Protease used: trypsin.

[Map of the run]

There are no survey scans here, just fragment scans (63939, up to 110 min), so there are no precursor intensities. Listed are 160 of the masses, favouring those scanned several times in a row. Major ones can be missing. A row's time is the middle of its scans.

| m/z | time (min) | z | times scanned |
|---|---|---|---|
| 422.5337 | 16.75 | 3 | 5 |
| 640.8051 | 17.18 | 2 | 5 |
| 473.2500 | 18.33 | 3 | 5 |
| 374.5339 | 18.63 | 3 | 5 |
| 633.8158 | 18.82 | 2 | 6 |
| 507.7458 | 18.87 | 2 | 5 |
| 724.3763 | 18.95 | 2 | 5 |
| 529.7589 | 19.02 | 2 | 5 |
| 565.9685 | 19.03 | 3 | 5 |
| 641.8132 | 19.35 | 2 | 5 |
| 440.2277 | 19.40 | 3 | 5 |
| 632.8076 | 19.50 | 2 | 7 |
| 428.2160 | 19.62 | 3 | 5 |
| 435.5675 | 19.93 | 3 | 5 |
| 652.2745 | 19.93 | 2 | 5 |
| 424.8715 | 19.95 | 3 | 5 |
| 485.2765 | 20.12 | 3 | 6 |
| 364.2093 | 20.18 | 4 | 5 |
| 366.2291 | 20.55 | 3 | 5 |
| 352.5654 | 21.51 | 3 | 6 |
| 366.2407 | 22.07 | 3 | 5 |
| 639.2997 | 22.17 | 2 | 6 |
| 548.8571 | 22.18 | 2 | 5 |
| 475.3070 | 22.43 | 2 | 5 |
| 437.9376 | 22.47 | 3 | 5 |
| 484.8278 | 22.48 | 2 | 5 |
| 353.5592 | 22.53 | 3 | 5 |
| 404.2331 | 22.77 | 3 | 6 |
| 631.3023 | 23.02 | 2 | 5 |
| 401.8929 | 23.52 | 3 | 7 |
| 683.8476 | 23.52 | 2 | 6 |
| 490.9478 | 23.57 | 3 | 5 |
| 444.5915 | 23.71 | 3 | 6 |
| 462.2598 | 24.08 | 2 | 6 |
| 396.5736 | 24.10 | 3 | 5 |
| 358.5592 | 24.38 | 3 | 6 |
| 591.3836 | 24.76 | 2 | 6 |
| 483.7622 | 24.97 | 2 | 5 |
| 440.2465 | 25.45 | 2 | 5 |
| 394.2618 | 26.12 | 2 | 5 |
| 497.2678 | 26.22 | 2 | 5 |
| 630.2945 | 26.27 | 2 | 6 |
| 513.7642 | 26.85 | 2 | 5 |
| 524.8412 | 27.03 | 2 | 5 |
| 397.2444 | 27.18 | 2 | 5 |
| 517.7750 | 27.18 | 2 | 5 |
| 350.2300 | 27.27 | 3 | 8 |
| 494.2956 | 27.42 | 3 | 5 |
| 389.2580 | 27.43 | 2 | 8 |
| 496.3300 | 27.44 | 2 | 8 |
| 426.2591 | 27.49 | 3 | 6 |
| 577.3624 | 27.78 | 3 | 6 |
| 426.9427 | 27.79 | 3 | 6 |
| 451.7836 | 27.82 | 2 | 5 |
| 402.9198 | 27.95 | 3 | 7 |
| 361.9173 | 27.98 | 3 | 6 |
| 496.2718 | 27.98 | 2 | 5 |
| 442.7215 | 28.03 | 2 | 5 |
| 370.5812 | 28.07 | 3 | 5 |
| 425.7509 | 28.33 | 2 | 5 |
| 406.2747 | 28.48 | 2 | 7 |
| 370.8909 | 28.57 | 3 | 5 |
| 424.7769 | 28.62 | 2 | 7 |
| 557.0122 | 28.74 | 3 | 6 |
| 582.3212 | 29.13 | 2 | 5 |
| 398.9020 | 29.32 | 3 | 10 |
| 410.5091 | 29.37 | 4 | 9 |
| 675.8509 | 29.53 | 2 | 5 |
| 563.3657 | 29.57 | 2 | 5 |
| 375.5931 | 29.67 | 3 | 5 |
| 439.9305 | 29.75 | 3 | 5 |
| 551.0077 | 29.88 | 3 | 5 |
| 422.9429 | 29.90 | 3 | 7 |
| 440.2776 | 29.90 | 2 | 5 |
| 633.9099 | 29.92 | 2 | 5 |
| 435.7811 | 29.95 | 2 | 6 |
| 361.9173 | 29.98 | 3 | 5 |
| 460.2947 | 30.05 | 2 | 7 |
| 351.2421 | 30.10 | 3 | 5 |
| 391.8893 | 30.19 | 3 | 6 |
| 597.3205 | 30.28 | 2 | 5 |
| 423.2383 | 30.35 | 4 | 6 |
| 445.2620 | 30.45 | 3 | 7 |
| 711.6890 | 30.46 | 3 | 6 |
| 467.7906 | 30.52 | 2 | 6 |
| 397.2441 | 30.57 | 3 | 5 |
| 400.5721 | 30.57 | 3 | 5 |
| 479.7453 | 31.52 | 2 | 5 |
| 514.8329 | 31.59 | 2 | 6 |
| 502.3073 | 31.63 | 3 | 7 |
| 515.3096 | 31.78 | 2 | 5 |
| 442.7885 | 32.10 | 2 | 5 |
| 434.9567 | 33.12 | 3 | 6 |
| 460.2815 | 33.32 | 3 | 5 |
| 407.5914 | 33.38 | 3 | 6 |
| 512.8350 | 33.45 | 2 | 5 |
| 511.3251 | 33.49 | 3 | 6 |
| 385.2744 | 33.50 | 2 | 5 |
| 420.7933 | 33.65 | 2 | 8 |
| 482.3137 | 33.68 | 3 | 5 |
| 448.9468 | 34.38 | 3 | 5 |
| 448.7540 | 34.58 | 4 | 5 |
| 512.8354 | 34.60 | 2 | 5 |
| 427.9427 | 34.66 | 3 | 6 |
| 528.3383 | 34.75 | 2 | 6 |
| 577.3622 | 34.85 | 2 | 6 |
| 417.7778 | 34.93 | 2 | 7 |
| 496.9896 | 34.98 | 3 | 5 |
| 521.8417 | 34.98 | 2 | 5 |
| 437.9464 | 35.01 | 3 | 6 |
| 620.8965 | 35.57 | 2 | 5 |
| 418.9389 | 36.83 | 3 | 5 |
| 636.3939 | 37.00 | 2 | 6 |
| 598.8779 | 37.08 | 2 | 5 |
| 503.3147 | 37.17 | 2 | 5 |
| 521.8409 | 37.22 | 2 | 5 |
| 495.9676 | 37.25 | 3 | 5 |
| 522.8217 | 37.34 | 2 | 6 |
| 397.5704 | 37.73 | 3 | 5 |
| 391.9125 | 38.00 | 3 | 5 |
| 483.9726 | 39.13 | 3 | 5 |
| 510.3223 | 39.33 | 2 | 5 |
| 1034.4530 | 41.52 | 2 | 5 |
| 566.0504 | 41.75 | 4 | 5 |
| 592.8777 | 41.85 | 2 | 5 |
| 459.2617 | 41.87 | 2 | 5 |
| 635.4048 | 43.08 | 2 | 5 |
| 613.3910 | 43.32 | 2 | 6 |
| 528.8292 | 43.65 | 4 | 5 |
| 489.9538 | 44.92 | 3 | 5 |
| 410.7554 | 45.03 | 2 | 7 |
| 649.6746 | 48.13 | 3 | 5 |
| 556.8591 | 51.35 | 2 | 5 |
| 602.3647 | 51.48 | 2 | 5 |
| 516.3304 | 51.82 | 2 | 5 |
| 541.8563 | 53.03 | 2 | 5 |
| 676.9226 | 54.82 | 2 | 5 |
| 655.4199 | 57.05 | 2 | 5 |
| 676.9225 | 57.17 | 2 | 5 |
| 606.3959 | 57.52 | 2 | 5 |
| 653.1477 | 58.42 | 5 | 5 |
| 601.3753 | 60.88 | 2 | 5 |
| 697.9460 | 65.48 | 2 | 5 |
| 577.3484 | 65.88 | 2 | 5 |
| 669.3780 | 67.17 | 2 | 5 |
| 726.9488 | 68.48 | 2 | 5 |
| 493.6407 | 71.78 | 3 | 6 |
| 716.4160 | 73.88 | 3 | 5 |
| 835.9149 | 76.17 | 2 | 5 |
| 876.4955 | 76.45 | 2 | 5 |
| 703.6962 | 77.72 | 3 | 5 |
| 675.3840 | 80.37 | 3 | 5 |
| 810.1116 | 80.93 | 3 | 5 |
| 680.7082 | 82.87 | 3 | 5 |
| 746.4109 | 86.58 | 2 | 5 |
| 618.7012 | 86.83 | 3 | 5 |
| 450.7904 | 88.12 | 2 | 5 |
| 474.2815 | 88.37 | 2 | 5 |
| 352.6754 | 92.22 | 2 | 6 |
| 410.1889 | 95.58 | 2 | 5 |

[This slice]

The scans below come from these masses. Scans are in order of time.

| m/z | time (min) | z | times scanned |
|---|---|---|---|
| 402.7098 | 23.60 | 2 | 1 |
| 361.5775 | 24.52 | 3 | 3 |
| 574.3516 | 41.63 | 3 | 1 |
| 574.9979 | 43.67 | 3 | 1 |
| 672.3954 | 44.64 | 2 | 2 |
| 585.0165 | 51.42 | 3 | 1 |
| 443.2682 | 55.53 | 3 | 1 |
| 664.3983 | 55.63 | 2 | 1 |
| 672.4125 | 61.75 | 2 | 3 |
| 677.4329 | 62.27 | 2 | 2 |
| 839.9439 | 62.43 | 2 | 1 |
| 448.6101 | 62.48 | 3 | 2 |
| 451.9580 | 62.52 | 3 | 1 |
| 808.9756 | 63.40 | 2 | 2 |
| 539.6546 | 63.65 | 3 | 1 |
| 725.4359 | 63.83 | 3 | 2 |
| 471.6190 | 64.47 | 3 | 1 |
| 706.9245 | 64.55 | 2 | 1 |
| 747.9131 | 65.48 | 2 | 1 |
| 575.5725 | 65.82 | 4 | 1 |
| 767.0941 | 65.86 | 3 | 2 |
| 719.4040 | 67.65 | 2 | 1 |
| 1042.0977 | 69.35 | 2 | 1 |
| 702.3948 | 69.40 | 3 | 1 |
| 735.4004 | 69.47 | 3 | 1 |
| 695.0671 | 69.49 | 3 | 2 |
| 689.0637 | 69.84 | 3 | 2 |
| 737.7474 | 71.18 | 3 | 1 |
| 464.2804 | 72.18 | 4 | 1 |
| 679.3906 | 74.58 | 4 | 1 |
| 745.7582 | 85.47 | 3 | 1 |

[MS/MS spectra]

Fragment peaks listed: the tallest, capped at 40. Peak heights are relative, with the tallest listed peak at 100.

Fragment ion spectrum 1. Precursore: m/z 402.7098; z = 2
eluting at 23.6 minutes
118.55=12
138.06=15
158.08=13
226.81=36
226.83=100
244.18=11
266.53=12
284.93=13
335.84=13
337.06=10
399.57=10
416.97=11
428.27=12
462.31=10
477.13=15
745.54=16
First choice: none found

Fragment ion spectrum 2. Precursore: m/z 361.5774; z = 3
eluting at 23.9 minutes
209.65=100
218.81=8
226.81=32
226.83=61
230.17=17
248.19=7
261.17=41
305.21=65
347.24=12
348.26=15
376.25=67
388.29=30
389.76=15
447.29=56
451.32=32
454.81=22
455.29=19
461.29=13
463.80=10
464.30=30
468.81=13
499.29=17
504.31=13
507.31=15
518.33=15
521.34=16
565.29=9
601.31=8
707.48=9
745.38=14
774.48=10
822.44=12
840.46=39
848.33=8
First choice: unidentified

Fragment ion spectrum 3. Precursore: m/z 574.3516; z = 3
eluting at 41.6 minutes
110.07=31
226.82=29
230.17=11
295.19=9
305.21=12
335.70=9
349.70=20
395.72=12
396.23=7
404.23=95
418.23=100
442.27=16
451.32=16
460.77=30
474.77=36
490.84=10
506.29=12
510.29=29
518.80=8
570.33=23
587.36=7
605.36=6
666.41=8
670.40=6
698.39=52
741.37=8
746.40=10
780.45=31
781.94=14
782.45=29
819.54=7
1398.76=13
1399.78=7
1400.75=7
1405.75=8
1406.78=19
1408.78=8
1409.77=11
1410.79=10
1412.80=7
First choice: none found

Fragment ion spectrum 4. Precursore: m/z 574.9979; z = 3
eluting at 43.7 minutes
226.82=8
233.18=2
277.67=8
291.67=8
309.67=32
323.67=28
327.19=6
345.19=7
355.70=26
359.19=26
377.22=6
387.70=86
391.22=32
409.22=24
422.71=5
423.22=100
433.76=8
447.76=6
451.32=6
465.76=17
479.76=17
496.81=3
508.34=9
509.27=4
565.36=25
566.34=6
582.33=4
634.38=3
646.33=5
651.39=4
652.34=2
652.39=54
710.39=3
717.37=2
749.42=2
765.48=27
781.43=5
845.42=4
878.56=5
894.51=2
First choice: [TMTpro]-M[Oxidation]GHAGAIISGGK[TMTpro] (99%)
Matched peaks: 323.67 [b3^2+], 359.19 [b4^2+], 387.70 [b5^2+], 423.22 [b6^2+], 451.32 [y1], 479.76 [b7^2+], 508.34 [y2], 509.27 [b2], 565.36 [y3], 582.33 [b3-CH4SO], 634.38 [y4-H2O], 646.33 [b3], 652.39 [y4], 710.39 [b5-CH4SO], 717.37 [b4], 765.48 [y5], 845.42 [b6], 878.56 [y6], 894.51 [b7-CH4SO]

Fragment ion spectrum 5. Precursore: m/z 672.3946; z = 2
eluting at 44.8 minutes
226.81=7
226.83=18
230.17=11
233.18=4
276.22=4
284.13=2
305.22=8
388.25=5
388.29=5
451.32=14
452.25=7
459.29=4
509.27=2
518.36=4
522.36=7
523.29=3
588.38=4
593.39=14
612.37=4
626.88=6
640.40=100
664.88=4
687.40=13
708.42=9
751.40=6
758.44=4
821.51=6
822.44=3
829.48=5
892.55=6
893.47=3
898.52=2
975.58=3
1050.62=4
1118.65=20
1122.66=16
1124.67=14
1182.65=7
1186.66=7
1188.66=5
First choice: [TMTpro]-M[Oxidation]AIDAAK[TMTpro] (99%)
Matched peaks: 305.22 [intact tag], 451.32 [y1], 452.25 [b1], 459.29 [b2-CH4SO], 522.36 [y2], 523.29 [b2], 593.39 [y3], 640.40 [p-CH4SO^2+], 687.40 [b4-CH4SO], 708.42 [y4], 751.40 [b4], 758.44 [b5-CH4SO], 821.51 [y5], 822.44 [b5], 829.48 [b6-CH4SO], 892.55 [y6], 893.47 [b6]

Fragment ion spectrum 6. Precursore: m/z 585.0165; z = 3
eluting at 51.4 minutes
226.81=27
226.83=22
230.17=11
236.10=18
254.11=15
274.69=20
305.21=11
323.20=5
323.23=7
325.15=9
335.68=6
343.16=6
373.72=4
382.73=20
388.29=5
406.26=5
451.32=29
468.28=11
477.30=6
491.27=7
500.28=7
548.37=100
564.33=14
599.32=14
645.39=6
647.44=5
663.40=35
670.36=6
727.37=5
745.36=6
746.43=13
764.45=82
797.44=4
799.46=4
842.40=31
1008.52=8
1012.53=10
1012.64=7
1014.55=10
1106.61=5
First choice: [TMTpro]-TASVTPSSAVPK[TMTpro] (99%)
Matched peaks: 274.69 [y2^2+], 305.21 [intact tag], 343.16 [internal PSSA], 406.26 [b1], 451.32 [y1], 477.30 [b2], 548.37 [y2], 564.33 [b3], 645.39 [b4-H2O], 647.44 [y3], 663.40 [b4], 746.43 [b5-H2O], 764.45 [b5], 1106.61 [b9]

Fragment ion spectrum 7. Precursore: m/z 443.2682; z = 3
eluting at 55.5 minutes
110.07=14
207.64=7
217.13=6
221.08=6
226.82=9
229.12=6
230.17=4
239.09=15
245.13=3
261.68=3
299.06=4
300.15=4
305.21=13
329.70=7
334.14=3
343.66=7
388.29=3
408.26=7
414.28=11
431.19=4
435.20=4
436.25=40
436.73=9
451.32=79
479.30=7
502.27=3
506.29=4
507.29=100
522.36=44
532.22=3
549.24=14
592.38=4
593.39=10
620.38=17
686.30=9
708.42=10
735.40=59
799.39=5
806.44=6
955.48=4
Compared with scan 5, the neutral mass is about 15.99 Da lighter. The peaks in common include that scan's y1, y2, y3 and y4. Shifted by that mass: scan 5's b1 to 436.25, b2 to 507.29, b4 to 735.40, b5 to 806.44.
First choice: [TMTpro]-MAIDAAK[TMTpro] (99%)
Matched peaks: 229.12 [internal ID], 261.68 [y2^2+], 300.15 [internal AID], 305.21 [intact tag], 408.26 [a1], 436.25 [b1], 451.32 [y1], 479.30 [a2], 507.29 [b2], 522.36 [y2], 592.38 [a3], 593.39 [y3], 620.38 [b3], 708.42 [y4], 735.40 [b4], 806.44 [b5]
Further peaks fit a co-eluting peptide: [TMTpro]-HPFEGVLHNMER, 4+, precursor 443.23. Ions: 435.20 [y3], 549.24 [y4], 686.30 [y5], 799.39 [y6], 955.48 [y8]

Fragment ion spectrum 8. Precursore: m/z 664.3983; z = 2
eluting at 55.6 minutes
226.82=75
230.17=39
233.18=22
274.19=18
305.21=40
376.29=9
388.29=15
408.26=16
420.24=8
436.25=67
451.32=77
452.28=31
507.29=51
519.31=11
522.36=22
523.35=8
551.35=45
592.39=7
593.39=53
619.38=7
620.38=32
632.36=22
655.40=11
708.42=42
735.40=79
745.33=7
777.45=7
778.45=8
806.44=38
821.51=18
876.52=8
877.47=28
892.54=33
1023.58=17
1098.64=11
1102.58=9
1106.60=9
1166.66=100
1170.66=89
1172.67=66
The same neutral mass as scan 7, at another charge and at about the same time. The peaks in common include scan 7's b2, b3, b4, b5, y1, y2, y3 and y4.
First choice: [TMTpro]-MAIDAAK[TMTpro] (99%)
Matched peaks: 305.21 [intact tag], 408.26 [a1], 436.25 [b1], 451.32 [y1], 507.29 [b2], 522.36 [y2], 592.39 [a3], 593.39 [y3], 620.38 [b3], 708.42 [y4], 735.40 [b4], 778.45 [a5], 806.44 [b5], 821.51 [y5], 877.47 [b6], 892.54 [y6]

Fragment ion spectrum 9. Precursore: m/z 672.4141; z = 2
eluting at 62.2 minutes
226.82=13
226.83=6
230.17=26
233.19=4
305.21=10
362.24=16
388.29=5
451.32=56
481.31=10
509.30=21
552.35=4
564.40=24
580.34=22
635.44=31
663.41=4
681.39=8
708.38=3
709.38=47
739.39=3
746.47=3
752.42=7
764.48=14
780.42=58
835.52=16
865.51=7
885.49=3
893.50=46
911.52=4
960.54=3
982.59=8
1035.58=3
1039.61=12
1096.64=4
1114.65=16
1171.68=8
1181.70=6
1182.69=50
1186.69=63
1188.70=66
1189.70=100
First choice: [TMTpro]-GFAEAIK[TMTpro] (99%)
Matched peaks: 305.21 [intact tag], 362.24 [b1], 451.32 [y1], 481.31 [a2], 509.30 [b2], 552.35 [a3], 564.40 [y2], 580.34 [b3], 635.44 [y3], 663.41 [p-H2O^2+], 681.39 [a4], 709.38 [b4], 746.47 [y4-H2O], 752.42 [a5], 764.48 [y4], 780.42 [b5], 835.52 [y5], 865.51 [a6], 893.50 [b6], 982.59 [y6]

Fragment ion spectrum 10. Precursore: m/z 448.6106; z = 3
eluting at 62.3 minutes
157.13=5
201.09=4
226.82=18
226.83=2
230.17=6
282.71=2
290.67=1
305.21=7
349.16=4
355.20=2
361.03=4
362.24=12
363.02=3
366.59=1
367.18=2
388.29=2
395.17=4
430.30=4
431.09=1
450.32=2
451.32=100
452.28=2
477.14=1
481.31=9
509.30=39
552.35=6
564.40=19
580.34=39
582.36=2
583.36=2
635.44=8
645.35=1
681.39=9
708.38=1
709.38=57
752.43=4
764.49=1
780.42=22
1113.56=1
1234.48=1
The same neutral mass as scan 9, at another charge and at about the same time. Shared peaks include scan 9's b2, b3, b4, b5, y1, y2, y3 and y4.
First choice: [TMTpro]-GFAEAIK[TMTpro] (99%)
Matched peaks: 201.09 [internal AE], 282.71 [y2^2+], 305.21 [intact tag], 362.24 [b1], 451.32 [y1], 481.31 [a2], 509.30 [b2], 552.35 [a3], 564.40 [y2], 580.34 [b3], 635.44 [y3], 681.39 [a4], 709.38 [b4], 752.43 [a5], 764.49 [y4], 780.42 [b5]

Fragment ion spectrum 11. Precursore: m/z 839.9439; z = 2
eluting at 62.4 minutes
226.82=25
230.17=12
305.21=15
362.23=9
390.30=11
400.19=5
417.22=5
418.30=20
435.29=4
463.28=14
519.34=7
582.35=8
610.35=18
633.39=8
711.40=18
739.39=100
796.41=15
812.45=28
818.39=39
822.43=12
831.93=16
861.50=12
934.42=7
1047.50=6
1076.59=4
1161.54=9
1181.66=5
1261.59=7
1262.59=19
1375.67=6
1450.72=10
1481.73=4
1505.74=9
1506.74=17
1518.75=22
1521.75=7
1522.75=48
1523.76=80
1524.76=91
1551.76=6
First choice: [TMTpro]-LTNIDNTWNQR (99%)
Matched peaks: 305.21 [intact tag], 390.30 [a1], 400.19 [y3-NH3], 417.22 [y3], 418.30 [b1], 519.34 [b2], 633.39 [b3], 818.39 [y6], 861.50 [b5], 1076.59 [b7], 1261.59 [y10]

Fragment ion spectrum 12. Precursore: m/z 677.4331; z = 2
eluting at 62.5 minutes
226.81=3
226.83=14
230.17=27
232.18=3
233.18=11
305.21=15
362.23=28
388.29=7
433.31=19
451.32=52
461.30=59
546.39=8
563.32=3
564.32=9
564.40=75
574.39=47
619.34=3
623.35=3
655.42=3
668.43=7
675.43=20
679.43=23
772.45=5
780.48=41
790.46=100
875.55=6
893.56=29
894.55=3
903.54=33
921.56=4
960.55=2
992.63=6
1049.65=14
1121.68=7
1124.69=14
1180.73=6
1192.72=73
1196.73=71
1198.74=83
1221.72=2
First choice: [TMTpro]-GVITDIK[TMTpro] (99%)
Matched peaks: 305.21 [intact tag], 362.23 [b1], 433.31 [a2], 451.32 [y1], 461.30 [b2], 546.39 [a3], 564.40 [y2], 574.39 [b3], 668.43 [p-H2O^2+], 675.43 [b4], 679.43 [y3], 772.45 [b5-H2O], 780.48 [y4], 790.46 [b5], 875.55 [y5-H2O], 893.56 [y5], 903.54 [b6], 992.63 [y6]

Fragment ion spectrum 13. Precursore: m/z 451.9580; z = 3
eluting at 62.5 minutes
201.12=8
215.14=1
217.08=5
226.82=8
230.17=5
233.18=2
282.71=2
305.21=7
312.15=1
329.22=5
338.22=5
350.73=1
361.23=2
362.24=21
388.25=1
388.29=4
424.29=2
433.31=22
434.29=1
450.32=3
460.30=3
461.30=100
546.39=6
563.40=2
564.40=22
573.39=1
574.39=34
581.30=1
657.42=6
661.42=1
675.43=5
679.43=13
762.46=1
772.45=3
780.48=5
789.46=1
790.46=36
Same neutral mass as scan 12, in a different charge state and at about the same time. Shared peaks include scan 12's b1, b2, b3, b4, b5, y2, y3 and y4.
First choice: [TMTpro]-GVITDIK[TMTpro] (98%)
Matched peaks: 215.14 [internal IT], 217.08 [internal TD], 282.71 [y2^2+], 305.21 [intact tag], 362.24 [b1], 433.31 [a2], 434.29 [y1-NH3], 461.30 [b2], 546.39 [a3], 564.40 [y2], 574.39 [b3], 657.42 [b4-H2O], 661.42 [y3-H2O], 675.43 [b4], 679.43 [y3], 762.46 [y4-H2O], 772.45 [b5-H2O], 780.48 [y4], 790.46 [b5]

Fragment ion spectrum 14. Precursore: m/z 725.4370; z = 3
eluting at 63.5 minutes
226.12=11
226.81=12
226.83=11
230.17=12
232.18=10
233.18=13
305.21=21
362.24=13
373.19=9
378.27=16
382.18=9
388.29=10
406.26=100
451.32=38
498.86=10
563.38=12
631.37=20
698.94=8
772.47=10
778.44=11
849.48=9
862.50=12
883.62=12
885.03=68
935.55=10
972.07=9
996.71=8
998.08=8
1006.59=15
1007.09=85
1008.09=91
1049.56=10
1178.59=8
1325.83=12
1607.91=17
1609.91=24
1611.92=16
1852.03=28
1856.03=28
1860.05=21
First choice: [TMTpro]-TPQFAAEELK[TMTpro]K[TMTpro] (99%)
Matched peaks: 226.12 [internal PQ], 305.21 [intact tag], 373.19 [internal PQF], 378.27 [a1], 406.26 [b1], 451.32 [y1], 498.86 [y3^2+], 563.38 [y4^2+], 631.37 [b3], 698.94 [y7^2+], 772.47 [y8^2+], 778.44 [b4], 849.48 [b5], 862.50 [b10^2+], 883.62 [y2], 885.03 [y10^2+], 996.71 [y3], 1049.56 [b7], 1178.59 [b8], 1325.83 [y6]

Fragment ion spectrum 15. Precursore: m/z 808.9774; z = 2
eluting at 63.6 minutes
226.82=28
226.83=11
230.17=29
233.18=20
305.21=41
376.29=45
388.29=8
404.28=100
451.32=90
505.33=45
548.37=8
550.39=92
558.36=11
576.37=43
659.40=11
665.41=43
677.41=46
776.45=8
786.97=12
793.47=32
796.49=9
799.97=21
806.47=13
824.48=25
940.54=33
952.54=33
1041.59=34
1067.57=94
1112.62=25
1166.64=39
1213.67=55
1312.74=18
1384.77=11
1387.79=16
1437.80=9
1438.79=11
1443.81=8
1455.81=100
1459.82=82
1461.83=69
First choice: [TMTpro]-VTATFQDVK[TMTpro] (99%)
Matched peaks: 305.21 [intact tag], 376.29 [a1], 404.28 [b1], 451.32 [y1], 505.33 [b2], 548.37 [a3], 550.39 [y2], 558.36 [b3-H2O], 576.37 [b3], 659.40 [b4-H2O], 665.41 [y3], 677.41 [b4], 776.45 [y4-NH3], 793.47 [y4], 796.49 [a5], 799.97 [p-H2O^2+], 806.47 [b5-H2O], 824.48 [b5], 940.54 [y5], 952.54 [b6], 1041.59 [y6], 1067.57 [b7], 1112.62 [y7], 1166.64 [b8], 1213.67 [y8]

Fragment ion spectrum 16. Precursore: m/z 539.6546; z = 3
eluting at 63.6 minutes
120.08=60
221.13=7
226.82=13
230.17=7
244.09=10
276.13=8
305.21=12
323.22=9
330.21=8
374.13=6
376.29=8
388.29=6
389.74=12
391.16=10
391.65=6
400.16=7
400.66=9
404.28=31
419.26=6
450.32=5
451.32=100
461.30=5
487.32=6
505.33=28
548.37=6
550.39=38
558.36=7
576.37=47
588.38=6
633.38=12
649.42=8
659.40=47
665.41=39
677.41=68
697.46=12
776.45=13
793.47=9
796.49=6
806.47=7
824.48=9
The same neutral mass as scan 15, in a different charge state and at about the same time. Shared peaks include scan 15's b2, b3, b4, b5, y1, y2, y3 and y4.
First choice: [TMTpro]-VTATFQDVK[TMTpro] (99%)
Matched peaks: 120.08 [F immonium], 244.09 [internal QD], 276.13 [internal FQ], 305.21 [intact tag], 376.29 [a1], 391.16 [internal FQD], 404.28 [b1], 451.32 [y1], 487.32 [b2-H2O], 505.33 [b2], 548.37 [a3], 550.39 [y2], 558.36 [b3-H2O], 576.37 [b3], 649.42 [a4], 659.40 [b4-H2O], 665.41 [y3], 677.41 [b4], 776.45 [y4-NH3], 793.47 [y4], 796.49 [a5], 806.47 [b5-H2O], 824.48 [b5]

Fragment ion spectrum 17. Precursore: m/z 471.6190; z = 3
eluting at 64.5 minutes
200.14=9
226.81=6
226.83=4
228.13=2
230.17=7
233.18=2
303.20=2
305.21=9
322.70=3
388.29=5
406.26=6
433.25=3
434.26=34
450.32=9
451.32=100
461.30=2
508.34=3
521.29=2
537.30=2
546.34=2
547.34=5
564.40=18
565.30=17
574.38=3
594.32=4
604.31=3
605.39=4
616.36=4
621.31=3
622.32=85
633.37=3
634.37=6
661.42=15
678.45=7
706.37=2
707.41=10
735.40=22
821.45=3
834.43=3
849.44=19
First choice: [TMTpro]-EMGLNIK[TMTpro] (99%)
Matched peaks: 200.14 [internal LN-CO], 228.13 [internal LN], 305.21 [intact tag], 406.26 [a1], 434.26 [b1], 451.32 [y1], 537.30 [a2], 564.40 [y2], 565.30 [b2], 594.32 [a3], 604.31 [b3-H2O], 622.32 [b3], 661.42 [y3-NH3], 678.45 [y3], 707.41 [a4], 735.40 [b4], 821.45 [a5], 849.44 [b5]

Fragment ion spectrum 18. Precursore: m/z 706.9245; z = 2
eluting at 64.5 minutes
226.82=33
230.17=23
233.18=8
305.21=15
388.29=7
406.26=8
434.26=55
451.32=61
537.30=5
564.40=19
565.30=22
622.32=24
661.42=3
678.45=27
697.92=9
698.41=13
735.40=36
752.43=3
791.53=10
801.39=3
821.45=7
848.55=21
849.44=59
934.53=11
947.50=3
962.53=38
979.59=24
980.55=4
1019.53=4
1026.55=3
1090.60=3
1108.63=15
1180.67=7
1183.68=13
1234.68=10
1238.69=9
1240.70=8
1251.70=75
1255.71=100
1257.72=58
Same neutral mass as scan 17, at another charge and at about the same time. Shared peaks include that scan's b1, b2, b3, b4, b5, y1, y2 and y3.
First choice: [TMTpro]-EMGLNIK[TMTpro] (99%)
Matched peaks: 305.21 [intact tag], 406.26 [a1], 434.26 [b1], 451.32 [y1], 537.30 [a2], 564.40 [y2], 565.30 [b2], 622.32 [b3], 661.42 [y3-NH3], 678.45 [y3], 697.92 [p-H2O^2+], 698.41 [p-NH3^2+], 735.40 [b4], 791.53 [y4], 821.45 [a5], 848.55 [y5], 849.44 [b5], 934.53 [a6], 962.53 [b6], 979.59 [y6]

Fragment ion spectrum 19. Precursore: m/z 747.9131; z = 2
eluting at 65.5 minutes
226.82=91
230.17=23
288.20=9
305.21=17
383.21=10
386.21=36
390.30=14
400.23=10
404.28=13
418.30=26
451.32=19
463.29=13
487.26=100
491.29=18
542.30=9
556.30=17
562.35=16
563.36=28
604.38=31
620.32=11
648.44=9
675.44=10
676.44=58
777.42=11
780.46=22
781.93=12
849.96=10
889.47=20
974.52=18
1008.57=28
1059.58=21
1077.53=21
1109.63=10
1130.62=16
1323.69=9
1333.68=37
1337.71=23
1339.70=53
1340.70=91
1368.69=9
First choice: [TMTpro]-ISQFIDSPQR (65%) or other (35%)
Matched peaks: 305.21 [intact tag], 383.21 [y3-NH3], 390.30 [a1], 400.23 [y3], 418.30 [b1], 487.26 [y4], 780.46 [b4], 1008.57 [b6], 1077.53 [y9]

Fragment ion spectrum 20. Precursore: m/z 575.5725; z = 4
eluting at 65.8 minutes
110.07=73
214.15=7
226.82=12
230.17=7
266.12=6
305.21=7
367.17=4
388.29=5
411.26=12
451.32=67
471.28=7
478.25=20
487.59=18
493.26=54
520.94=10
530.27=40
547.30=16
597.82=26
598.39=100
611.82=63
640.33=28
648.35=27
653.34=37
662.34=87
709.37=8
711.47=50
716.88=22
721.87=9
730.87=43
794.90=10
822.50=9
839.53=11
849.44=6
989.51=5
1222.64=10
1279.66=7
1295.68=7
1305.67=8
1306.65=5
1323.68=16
First choice: [TMTpro]-FREELNETHQLFK[TMTpro] (99%)
Matched peaks: 110.07 [H immonium], 266.12 [internal HQ], 305.21 [intact tag], 367.17 [internal THQ], 451.32 [y1], 487.59 [b9^3+], 530.27 [b10^3+], 547.30 [b6^2+], 598.39 [y2], 611.82 [b7^2+], 653.34 [b8-H2O^2+], 662.34 [b8^2+], 711.47 [y3], 721.87 [b9-H2O^2+], 730.87 [b9^2+], 794.90 [b10^2+], 822.50 [y4-NH3], 839.53 [y4], 849.44 [b4-NH3], 1222.64 [b7], 1295.68 [a8], 1305.67 [b8-H2O], 1306.65 [b8-NH3], 1323.68 [b8]

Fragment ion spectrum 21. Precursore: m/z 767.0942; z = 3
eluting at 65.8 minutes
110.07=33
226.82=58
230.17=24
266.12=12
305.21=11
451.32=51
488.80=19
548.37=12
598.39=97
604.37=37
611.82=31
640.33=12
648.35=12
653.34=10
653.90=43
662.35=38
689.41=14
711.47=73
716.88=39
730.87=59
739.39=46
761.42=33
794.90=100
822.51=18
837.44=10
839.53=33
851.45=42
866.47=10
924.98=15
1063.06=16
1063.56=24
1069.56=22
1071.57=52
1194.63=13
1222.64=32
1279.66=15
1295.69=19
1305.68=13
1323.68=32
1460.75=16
Same neutral mass as scan 20, at another charge and at about the same time. Recurring here: that scan's b8, b8^2+, b9^2+, b10^2+, y1, y2, y3 and y4.
First choice: [TMTpro]-FREELNETHQLFK[TMTpro] (99%)
Matched peaks: 110.07 [H immonium], 266.12 [internal HQ], 305.21 [intact tag], 451.32 [y1], 488.80 [y5^2+], 598.39 [y2], 611.82 [b7^2+], 653.34 [b8-H2O^2+], 662.35 [b8^2+], 711.47 [y3], 730.87 [b9^2+], 761.42 [p-NH3^3+], 794.90 [b10^2+], 822.51 [y4-NH3], 837.44 [y11-H2O^2+], 839.53 [y4], 851.45 [b11^2+], 866.47 [b4], 924.98 [b12^2+], 1222.64 [b7], 1295.69 [a8], 1305.68 [b8-H2O], 1323.68 [b8], 1460.75 [b9]

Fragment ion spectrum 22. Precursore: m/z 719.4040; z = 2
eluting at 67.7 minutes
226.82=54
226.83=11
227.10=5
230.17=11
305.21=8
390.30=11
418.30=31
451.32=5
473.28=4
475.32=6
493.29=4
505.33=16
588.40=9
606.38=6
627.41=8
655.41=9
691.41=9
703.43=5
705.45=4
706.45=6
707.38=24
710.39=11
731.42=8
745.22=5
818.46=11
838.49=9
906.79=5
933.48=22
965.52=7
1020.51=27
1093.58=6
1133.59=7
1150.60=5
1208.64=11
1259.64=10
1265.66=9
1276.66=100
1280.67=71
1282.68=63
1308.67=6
First choice: [TMTpro]-LSPESFQGLR (99%)
Matched peaks: 305.21 [intact tag], 390.30 [a1], 418.30 [b1], 473.28 [y4], 505.33 [b2], 703.43 [a4], 707.38 [y6], 710.39 [p-H2O^2+], 731.42 [b4], 818.46 [b5], 933.48 [y8], 965.52 [b6], 1020.51 [y9], 1093.58 [b7], 1150.60 [b8]

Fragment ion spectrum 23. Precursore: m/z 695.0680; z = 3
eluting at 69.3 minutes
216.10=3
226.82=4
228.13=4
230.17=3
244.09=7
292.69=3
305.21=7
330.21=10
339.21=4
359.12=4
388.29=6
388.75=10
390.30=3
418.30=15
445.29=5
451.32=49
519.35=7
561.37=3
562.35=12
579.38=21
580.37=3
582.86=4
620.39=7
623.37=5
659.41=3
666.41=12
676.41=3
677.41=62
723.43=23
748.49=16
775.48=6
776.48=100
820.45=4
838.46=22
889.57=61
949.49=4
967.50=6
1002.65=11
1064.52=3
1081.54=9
First choice: [TMTpro]-ITTGVLLNEDGSQK[TMTpro] (99%)
Matched peaks: 216.10 [internal SQ], 228.13 [internal LN], 244.09 [internal NE], 305.21 [intact tag], 359.12 [internal NED], 390.30 [a1], 418.30 [b1], 451.32 [y1], 519.35 [b2], 561.37 [y2-H2O], 562.35 [y2-NH3], 579.38 [y2], 620.39 [b3], 659.41 [b4-H2O], 666.41 [y3], 677.41 [b4], 723.43 [y4], 748.49 [a5], 776.48 [b5], 820.45 [y5-H2O], 838.46 [y5], 889.57 [b6], 949.49 [y6-H2O], 967.50 [y6], 1002.65 [b7], 1064.52 [y7-NH3], 1081.54 [y7]

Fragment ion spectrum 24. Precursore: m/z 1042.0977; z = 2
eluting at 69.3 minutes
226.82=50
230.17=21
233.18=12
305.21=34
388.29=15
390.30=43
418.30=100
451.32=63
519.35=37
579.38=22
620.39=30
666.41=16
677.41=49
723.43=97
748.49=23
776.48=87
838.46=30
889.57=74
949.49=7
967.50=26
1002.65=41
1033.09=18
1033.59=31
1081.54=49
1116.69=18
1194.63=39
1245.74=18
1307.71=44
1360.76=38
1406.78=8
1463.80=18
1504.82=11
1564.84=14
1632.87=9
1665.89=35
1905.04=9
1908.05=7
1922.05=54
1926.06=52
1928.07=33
The same neutral mass as scan 23, in a different charge state and at about the same time. Shared peaks include scan 23's b7, y1, y2, y3, y4, y5, y6 and y7.
First choice: [TMTpro]-ITTGVLLNEDGSQK[TMTpro] (99%)
Matched peaks: 305.21 [intact tag], 390.30 [a1], 418.30 [b1], 451.32 [y1], 519.35 [b2], 579.38 [y2], 620.39 [b3], 666.41 [y3], 677.41 [b4], 723.43 [y4], 748.49 [a5], 776.48 [b5], 838.46 [y5], 889.57 [b6], 949.49 [y6-H2O], 967.50 [y6], 1002.65 [b7], 1033.09 [p-H2O^2+], 1033.59 [p-NH3^2+], 1081.54 [y7], 1116.69 [b8], 1194.63 [y8], 1245.74 [b9], 1307.71 [y9], 1360.76 [b10], 1406.78 [y10], 1463.80 [y11], 1504.82 [b12], 1564.84 [y12], 1632.87 [b13], 1665.89 [y13]

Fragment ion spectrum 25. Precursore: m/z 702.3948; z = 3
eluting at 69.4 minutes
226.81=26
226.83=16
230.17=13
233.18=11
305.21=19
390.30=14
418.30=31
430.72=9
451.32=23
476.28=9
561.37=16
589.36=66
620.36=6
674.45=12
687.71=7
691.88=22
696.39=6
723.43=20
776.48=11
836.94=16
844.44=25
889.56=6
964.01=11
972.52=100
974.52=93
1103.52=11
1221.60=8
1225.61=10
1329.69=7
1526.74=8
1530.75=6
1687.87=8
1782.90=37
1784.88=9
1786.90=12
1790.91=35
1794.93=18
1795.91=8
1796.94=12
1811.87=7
Compared with scan 23, the neutral mass is about 21.98 Da heavier. Recurring here: scan 23's b1, b5, b6, y1 and y4. Moved by the same mass: that scan's y7 to 1103.52.
First choice: [TMTpro]-ITTGVLLNEDGSQK[TMTpro] plus a sodium ion in place of a proton (+21.982 Da), site not determined (90%)
Matched peaks: 305.21 [intact tag], 390.30 [a1], 418.30 [b1], 430.72 [y5^2+], 451.32 [y1], 561.37 [y2-H2O], 696.39 [p-H2O^3+], 723.43 [y4], 776.48 [b5], 844.44 [y13^2+], 889.56 [b6], 1103.52 [y7], 1329.69 [y9], 1687.87 [y13]

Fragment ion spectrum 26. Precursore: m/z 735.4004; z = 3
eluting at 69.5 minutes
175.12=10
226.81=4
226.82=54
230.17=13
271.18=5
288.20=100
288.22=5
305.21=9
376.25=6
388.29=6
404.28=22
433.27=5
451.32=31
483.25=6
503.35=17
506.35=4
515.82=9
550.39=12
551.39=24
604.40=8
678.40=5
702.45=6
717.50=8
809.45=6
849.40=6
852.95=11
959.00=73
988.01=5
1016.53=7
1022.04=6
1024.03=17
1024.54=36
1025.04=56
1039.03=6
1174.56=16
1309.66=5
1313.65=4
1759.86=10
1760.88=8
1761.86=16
First choice: [TMTpro]-AGLGVTARPVEMMSPDLR (99%)
Matched peaks: 175.12 [y1], 271.18 [y2-NH3], 288.20 [y2], 305.21 [intact tag], 376.25 [b1], 433.27 [b2], 483.25 [y4-NH3], 515.82 [b8^2+], 678.40 [b11^2+], 702.45 [b5], 809.45 [b13^2+], 849.40 [y7], 852.95 [b14^2+], 959.00 [b16^2+], 1174.56 [y10]

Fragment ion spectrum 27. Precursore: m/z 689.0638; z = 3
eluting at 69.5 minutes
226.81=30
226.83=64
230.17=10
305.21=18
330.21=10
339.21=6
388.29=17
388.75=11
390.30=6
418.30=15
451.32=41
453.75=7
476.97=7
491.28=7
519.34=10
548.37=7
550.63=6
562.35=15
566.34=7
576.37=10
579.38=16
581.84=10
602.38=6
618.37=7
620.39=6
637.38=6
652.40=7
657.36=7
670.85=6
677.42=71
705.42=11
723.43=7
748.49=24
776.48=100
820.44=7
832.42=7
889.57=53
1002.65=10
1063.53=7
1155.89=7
Compared with scan 24, the neutral mass is about 18.01 Da lighter. Shared peaks include scan 24's b3, b4, b5, b6, b7, y1, y2 and y4. Moved by the same mass: scan 24's y5 to 820.44, y7 to 1063.53.
First choice: [TMTpro]-ITTGVLLNED[Dehydrated]GSQK[TMTpro] (75%) or [TMTpro]-ITTGVLLNE[Dehydrated]DGSQK[TMTpro] (5%) or [TMTpro]-ITTGVLLNEDGS[Dehydrated]QK[TMTpro] (5%)
The peaks do not settle the modification site.
Matched peaks (top candidate): 305.21 [intact tag], 390.30 [a1], 418.30 [b1], 451.32 [y1], 519.34 [b2], 562.35 [y2-NH3], 579.38 [y2], 602.38 [b3-H2O], 620.39 [b3], 677.42 [b4], 705.42 [y4-H2O], 723.43 [y4], 748.49 [a5], 776.48 [b5], 820.44 [y5], 889.57 [b6], 1002.65 [b7], 1063.53 [y7]

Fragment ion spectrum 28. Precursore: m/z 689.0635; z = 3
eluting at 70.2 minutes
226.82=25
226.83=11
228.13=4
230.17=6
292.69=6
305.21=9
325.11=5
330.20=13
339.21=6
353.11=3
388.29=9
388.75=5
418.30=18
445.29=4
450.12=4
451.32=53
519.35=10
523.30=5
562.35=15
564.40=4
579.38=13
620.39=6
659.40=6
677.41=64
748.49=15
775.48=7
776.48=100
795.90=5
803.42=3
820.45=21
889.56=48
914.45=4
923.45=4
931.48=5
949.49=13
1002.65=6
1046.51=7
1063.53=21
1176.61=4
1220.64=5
Relative to scan 24, the neutral mass is about 18.01 Da lighter. Recurring here: scan 24's b2, b3, b4, b5, b6, b7, y1 and y2. Shifted by that mass: that scan's y5 to 820.45, y6 to 949.49, y7 to 1063.53, y8 to 1176.61.
First choice: [TMTpro]-ITTGVLLNED[Dehydrated]GSQK[TMTpro] (55%) or [TMTpro]-ITTGVLLNEDGS[Dehydrated]QK[TMTpro] (30%)
The peaks do not settle the modification site.
Matched peaks (top candidate): 228.13 [internal LN], 305.21 [intact tag], 418.30 [b1], 451.32 [y1], 519.35 [b2], 562.35 [y2-NH3], 579.38 [y2], 620.39 [b3], 659.40 [b4-H2O], 677.41 [b4], 748.49 [a5], 776.48 [b5], 803.42 [y5-NH3], 820.45 [y5], 889.56 [b6], 931.48 [y6-H2O], 949.49 [y6], 1002.65 [b7], 1046.51 [y7-NH3], 1063.53 [y7], 1176.61 [y8]

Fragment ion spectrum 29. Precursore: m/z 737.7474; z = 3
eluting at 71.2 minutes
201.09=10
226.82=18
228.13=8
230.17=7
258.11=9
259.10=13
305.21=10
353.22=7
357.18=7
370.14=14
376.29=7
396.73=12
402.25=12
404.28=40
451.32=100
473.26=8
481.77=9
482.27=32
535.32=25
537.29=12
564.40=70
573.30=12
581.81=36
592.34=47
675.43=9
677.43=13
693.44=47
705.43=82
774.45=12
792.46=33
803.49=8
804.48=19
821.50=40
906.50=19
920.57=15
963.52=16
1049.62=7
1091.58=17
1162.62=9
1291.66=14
First choice: [TMTpro]-VMGLSNGQAEVQELK[TMTpro] (99%)
Matched peaks: 201.09 [internal AE], 228.13 [internal VQ], 258.11 [internal QE], 259.10 [internal SNG], 305.21 [intact tag], 357.18 [internal EVQ], 376.29 [a1], 402.25 [y4-H2O^2+], 404.28 [b1], 451.32 [y1], 535.32 [b2], 564.40 [y2], 592.34 [b3], 675.43 [y3-H2O], 677.43 [a4], 693.44 [y3], 705.43 [b4], 774.45 [b5-H2O], 792.46 [b5], 803.49 [y4-H2O], 804.48 [y4-NH3], 821.50 [y4], 906.50 [b6], 920.57 [y5], 963.52 [b7], 1049.62 [y6], 1091.58 [b8], 1162.62 [b9], 1291.66 [b10]

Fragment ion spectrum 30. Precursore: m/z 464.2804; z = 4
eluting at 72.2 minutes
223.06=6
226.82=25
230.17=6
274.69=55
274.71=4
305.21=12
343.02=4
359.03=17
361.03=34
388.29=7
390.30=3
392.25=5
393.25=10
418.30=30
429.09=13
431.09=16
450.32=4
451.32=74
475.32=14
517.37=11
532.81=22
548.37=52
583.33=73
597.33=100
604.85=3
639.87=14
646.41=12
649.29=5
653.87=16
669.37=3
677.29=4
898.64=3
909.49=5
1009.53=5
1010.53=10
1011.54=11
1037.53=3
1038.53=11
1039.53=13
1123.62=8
First choice: [TMTpro]-LVEFRDELPK[TMTpro] (99%)
Matched peaks: 274.69 [y2^2+], 305.21 [intact tag], 390.30 [a1], 418.30 [b1], 451.32 [y1], 517.37 [b2], 532.81 [b6^2+], 548.37 [y2], 597.33 [b7^2+], 604.85 [y7^2+], 646.41 [b3], 653.87 [b8^2+], 669.37 [y8^2+]

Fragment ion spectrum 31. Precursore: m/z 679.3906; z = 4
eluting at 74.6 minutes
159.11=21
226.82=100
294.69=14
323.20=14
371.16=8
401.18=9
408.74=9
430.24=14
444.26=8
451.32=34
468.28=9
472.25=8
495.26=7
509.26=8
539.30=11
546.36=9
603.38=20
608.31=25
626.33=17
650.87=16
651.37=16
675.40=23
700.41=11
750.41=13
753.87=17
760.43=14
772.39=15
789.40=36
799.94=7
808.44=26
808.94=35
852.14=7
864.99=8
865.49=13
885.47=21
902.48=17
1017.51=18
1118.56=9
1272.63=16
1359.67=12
First choice: [TMTpro]-YLDDK[TMTpro]GVSEILIN[Deamidated]GHK[TMTpro] (90%)
Matched peaks: 294.69 [y2^2+], 323.20 [y3^2+], 451.32 [y1], 468.28 [b1], 650.87 [b6^2+], 651.37 [b6^2+ isotope], 700.41 [b7^2+], 760.43 [y4], 808.44 [b9^2+], 808.94 [b9^2+ isotope], 864.99 [b10^2+], 865.49 [b10^2+ isotope]

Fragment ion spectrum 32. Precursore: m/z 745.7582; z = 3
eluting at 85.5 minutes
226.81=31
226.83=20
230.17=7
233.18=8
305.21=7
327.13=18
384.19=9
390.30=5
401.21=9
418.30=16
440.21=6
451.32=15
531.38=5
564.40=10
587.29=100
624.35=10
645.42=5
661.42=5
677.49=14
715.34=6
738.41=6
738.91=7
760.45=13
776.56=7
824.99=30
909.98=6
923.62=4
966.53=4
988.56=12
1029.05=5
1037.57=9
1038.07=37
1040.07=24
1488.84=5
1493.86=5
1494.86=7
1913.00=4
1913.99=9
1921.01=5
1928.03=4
First choice: [TMTpro]-LLNDLDK[TMTpro]LDWPER (99%)
Matched peaks: 305.21 [intact tag], 384.19 [y3-NH3], 390.30 [a1], 401.21 [y3], 418.30 [b1], 531.38 [b2], 587.29 [y4], 624.35 [y7^2+], 645.42 [b3], 661.42 [internal LDK[TMTpro]], 738.41 [y9^2+], 738.91 [y9^2+ isotope], 760.45 [b4], 824.99 [b9^2+], 988.56 [b6]

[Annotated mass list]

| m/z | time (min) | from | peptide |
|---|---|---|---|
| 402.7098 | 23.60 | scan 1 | unlabelled |
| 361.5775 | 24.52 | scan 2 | unlabelled |
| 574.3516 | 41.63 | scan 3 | unlabelled |
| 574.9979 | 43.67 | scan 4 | [TMTpro]-M[Oxidation]GHAGAIISGGK[TMTpro] |
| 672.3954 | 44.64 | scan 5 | [TMTpro]-M[Oxidation]AIDAAK[TMTpro] |
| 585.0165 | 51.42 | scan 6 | [TMTpro]-TASVTPSSAVPK[TMTpro] |
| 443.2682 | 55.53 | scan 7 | [TMTpro]-MAIDAAK[TMTpro] |
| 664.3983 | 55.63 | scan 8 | [TMTpro]-MAIDAAK[TMTpro] |
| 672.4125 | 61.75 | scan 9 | [TMTpro]-GFAEAIK[TMTpro] |
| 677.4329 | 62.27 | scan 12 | [TMTpro]-GVITDIK[TMTpro] |
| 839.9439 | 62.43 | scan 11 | [TMTpro]-LTNIDNTWNQR |
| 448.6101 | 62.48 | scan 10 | [TMTpro]-GFAEAIK[TMTpro] |
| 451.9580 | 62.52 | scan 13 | [TMTpro]-GVITDIK[TMTpro] |
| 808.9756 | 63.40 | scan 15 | [TMTpro]-VTATFQDVK[TMTpro] |
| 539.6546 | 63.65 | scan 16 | [TMTpro]-VTATFQDVK[TMTpro] |
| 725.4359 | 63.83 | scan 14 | [TMTpro]-TPQFAAEELK[TMTpro]K[TMTpro] |
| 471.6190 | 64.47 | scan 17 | [TMTpro]-EMGLNIK[TMTpro] |
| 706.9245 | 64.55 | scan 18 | [TMTpro]-EMGLNIK[TMTpro] |
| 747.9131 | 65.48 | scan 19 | [TMTpro]-ISQFIDSPQR (uncertain) |
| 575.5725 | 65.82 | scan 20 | [TMTpro]-FREELNETHQLFK[TMTpro] |
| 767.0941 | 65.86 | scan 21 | [TMTpro]-FREELNETHQLFK[TMTpro] |
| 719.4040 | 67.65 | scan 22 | [TMTpro]-LSPESFQGLR |
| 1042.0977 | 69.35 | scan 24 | [TMTpro]-ITTGVLLNEDGSQK[TMTpro] |
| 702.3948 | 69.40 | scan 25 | [TMTpro]-ITTGVLLNEDGSQK[TMTpro] and a sodium ion in place of a proton (+21.982 Da), position not fixed by the fragments |
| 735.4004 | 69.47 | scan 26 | [TMTpro]-AGLGVTARPVEMMSPDLR |
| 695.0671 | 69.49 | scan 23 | [TMTpro]-ITTGVLLNEDGSQK[TMTpro] |
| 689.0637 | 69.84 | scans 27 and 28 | [TMTpro]-ITTGVLLNED[Dehydrated]GSQK[TMTpro] (site uncertain) |
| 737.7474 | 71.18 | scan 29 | [TMTpro]-VMGLSNGQAEVQELK[TMTpro] |
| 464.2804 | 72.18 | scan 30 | [TMTpro]-LVEFRDELPK[TMTpro] |
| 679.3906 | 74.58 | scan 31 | [TMTpro]-YLDDK[TMTpro]GVSEILIN[Deamidated]GHK[TMTpro] |
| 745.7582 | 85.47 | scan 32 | [TMTpro]-LLNDLDK[TMTpro]LDWPER |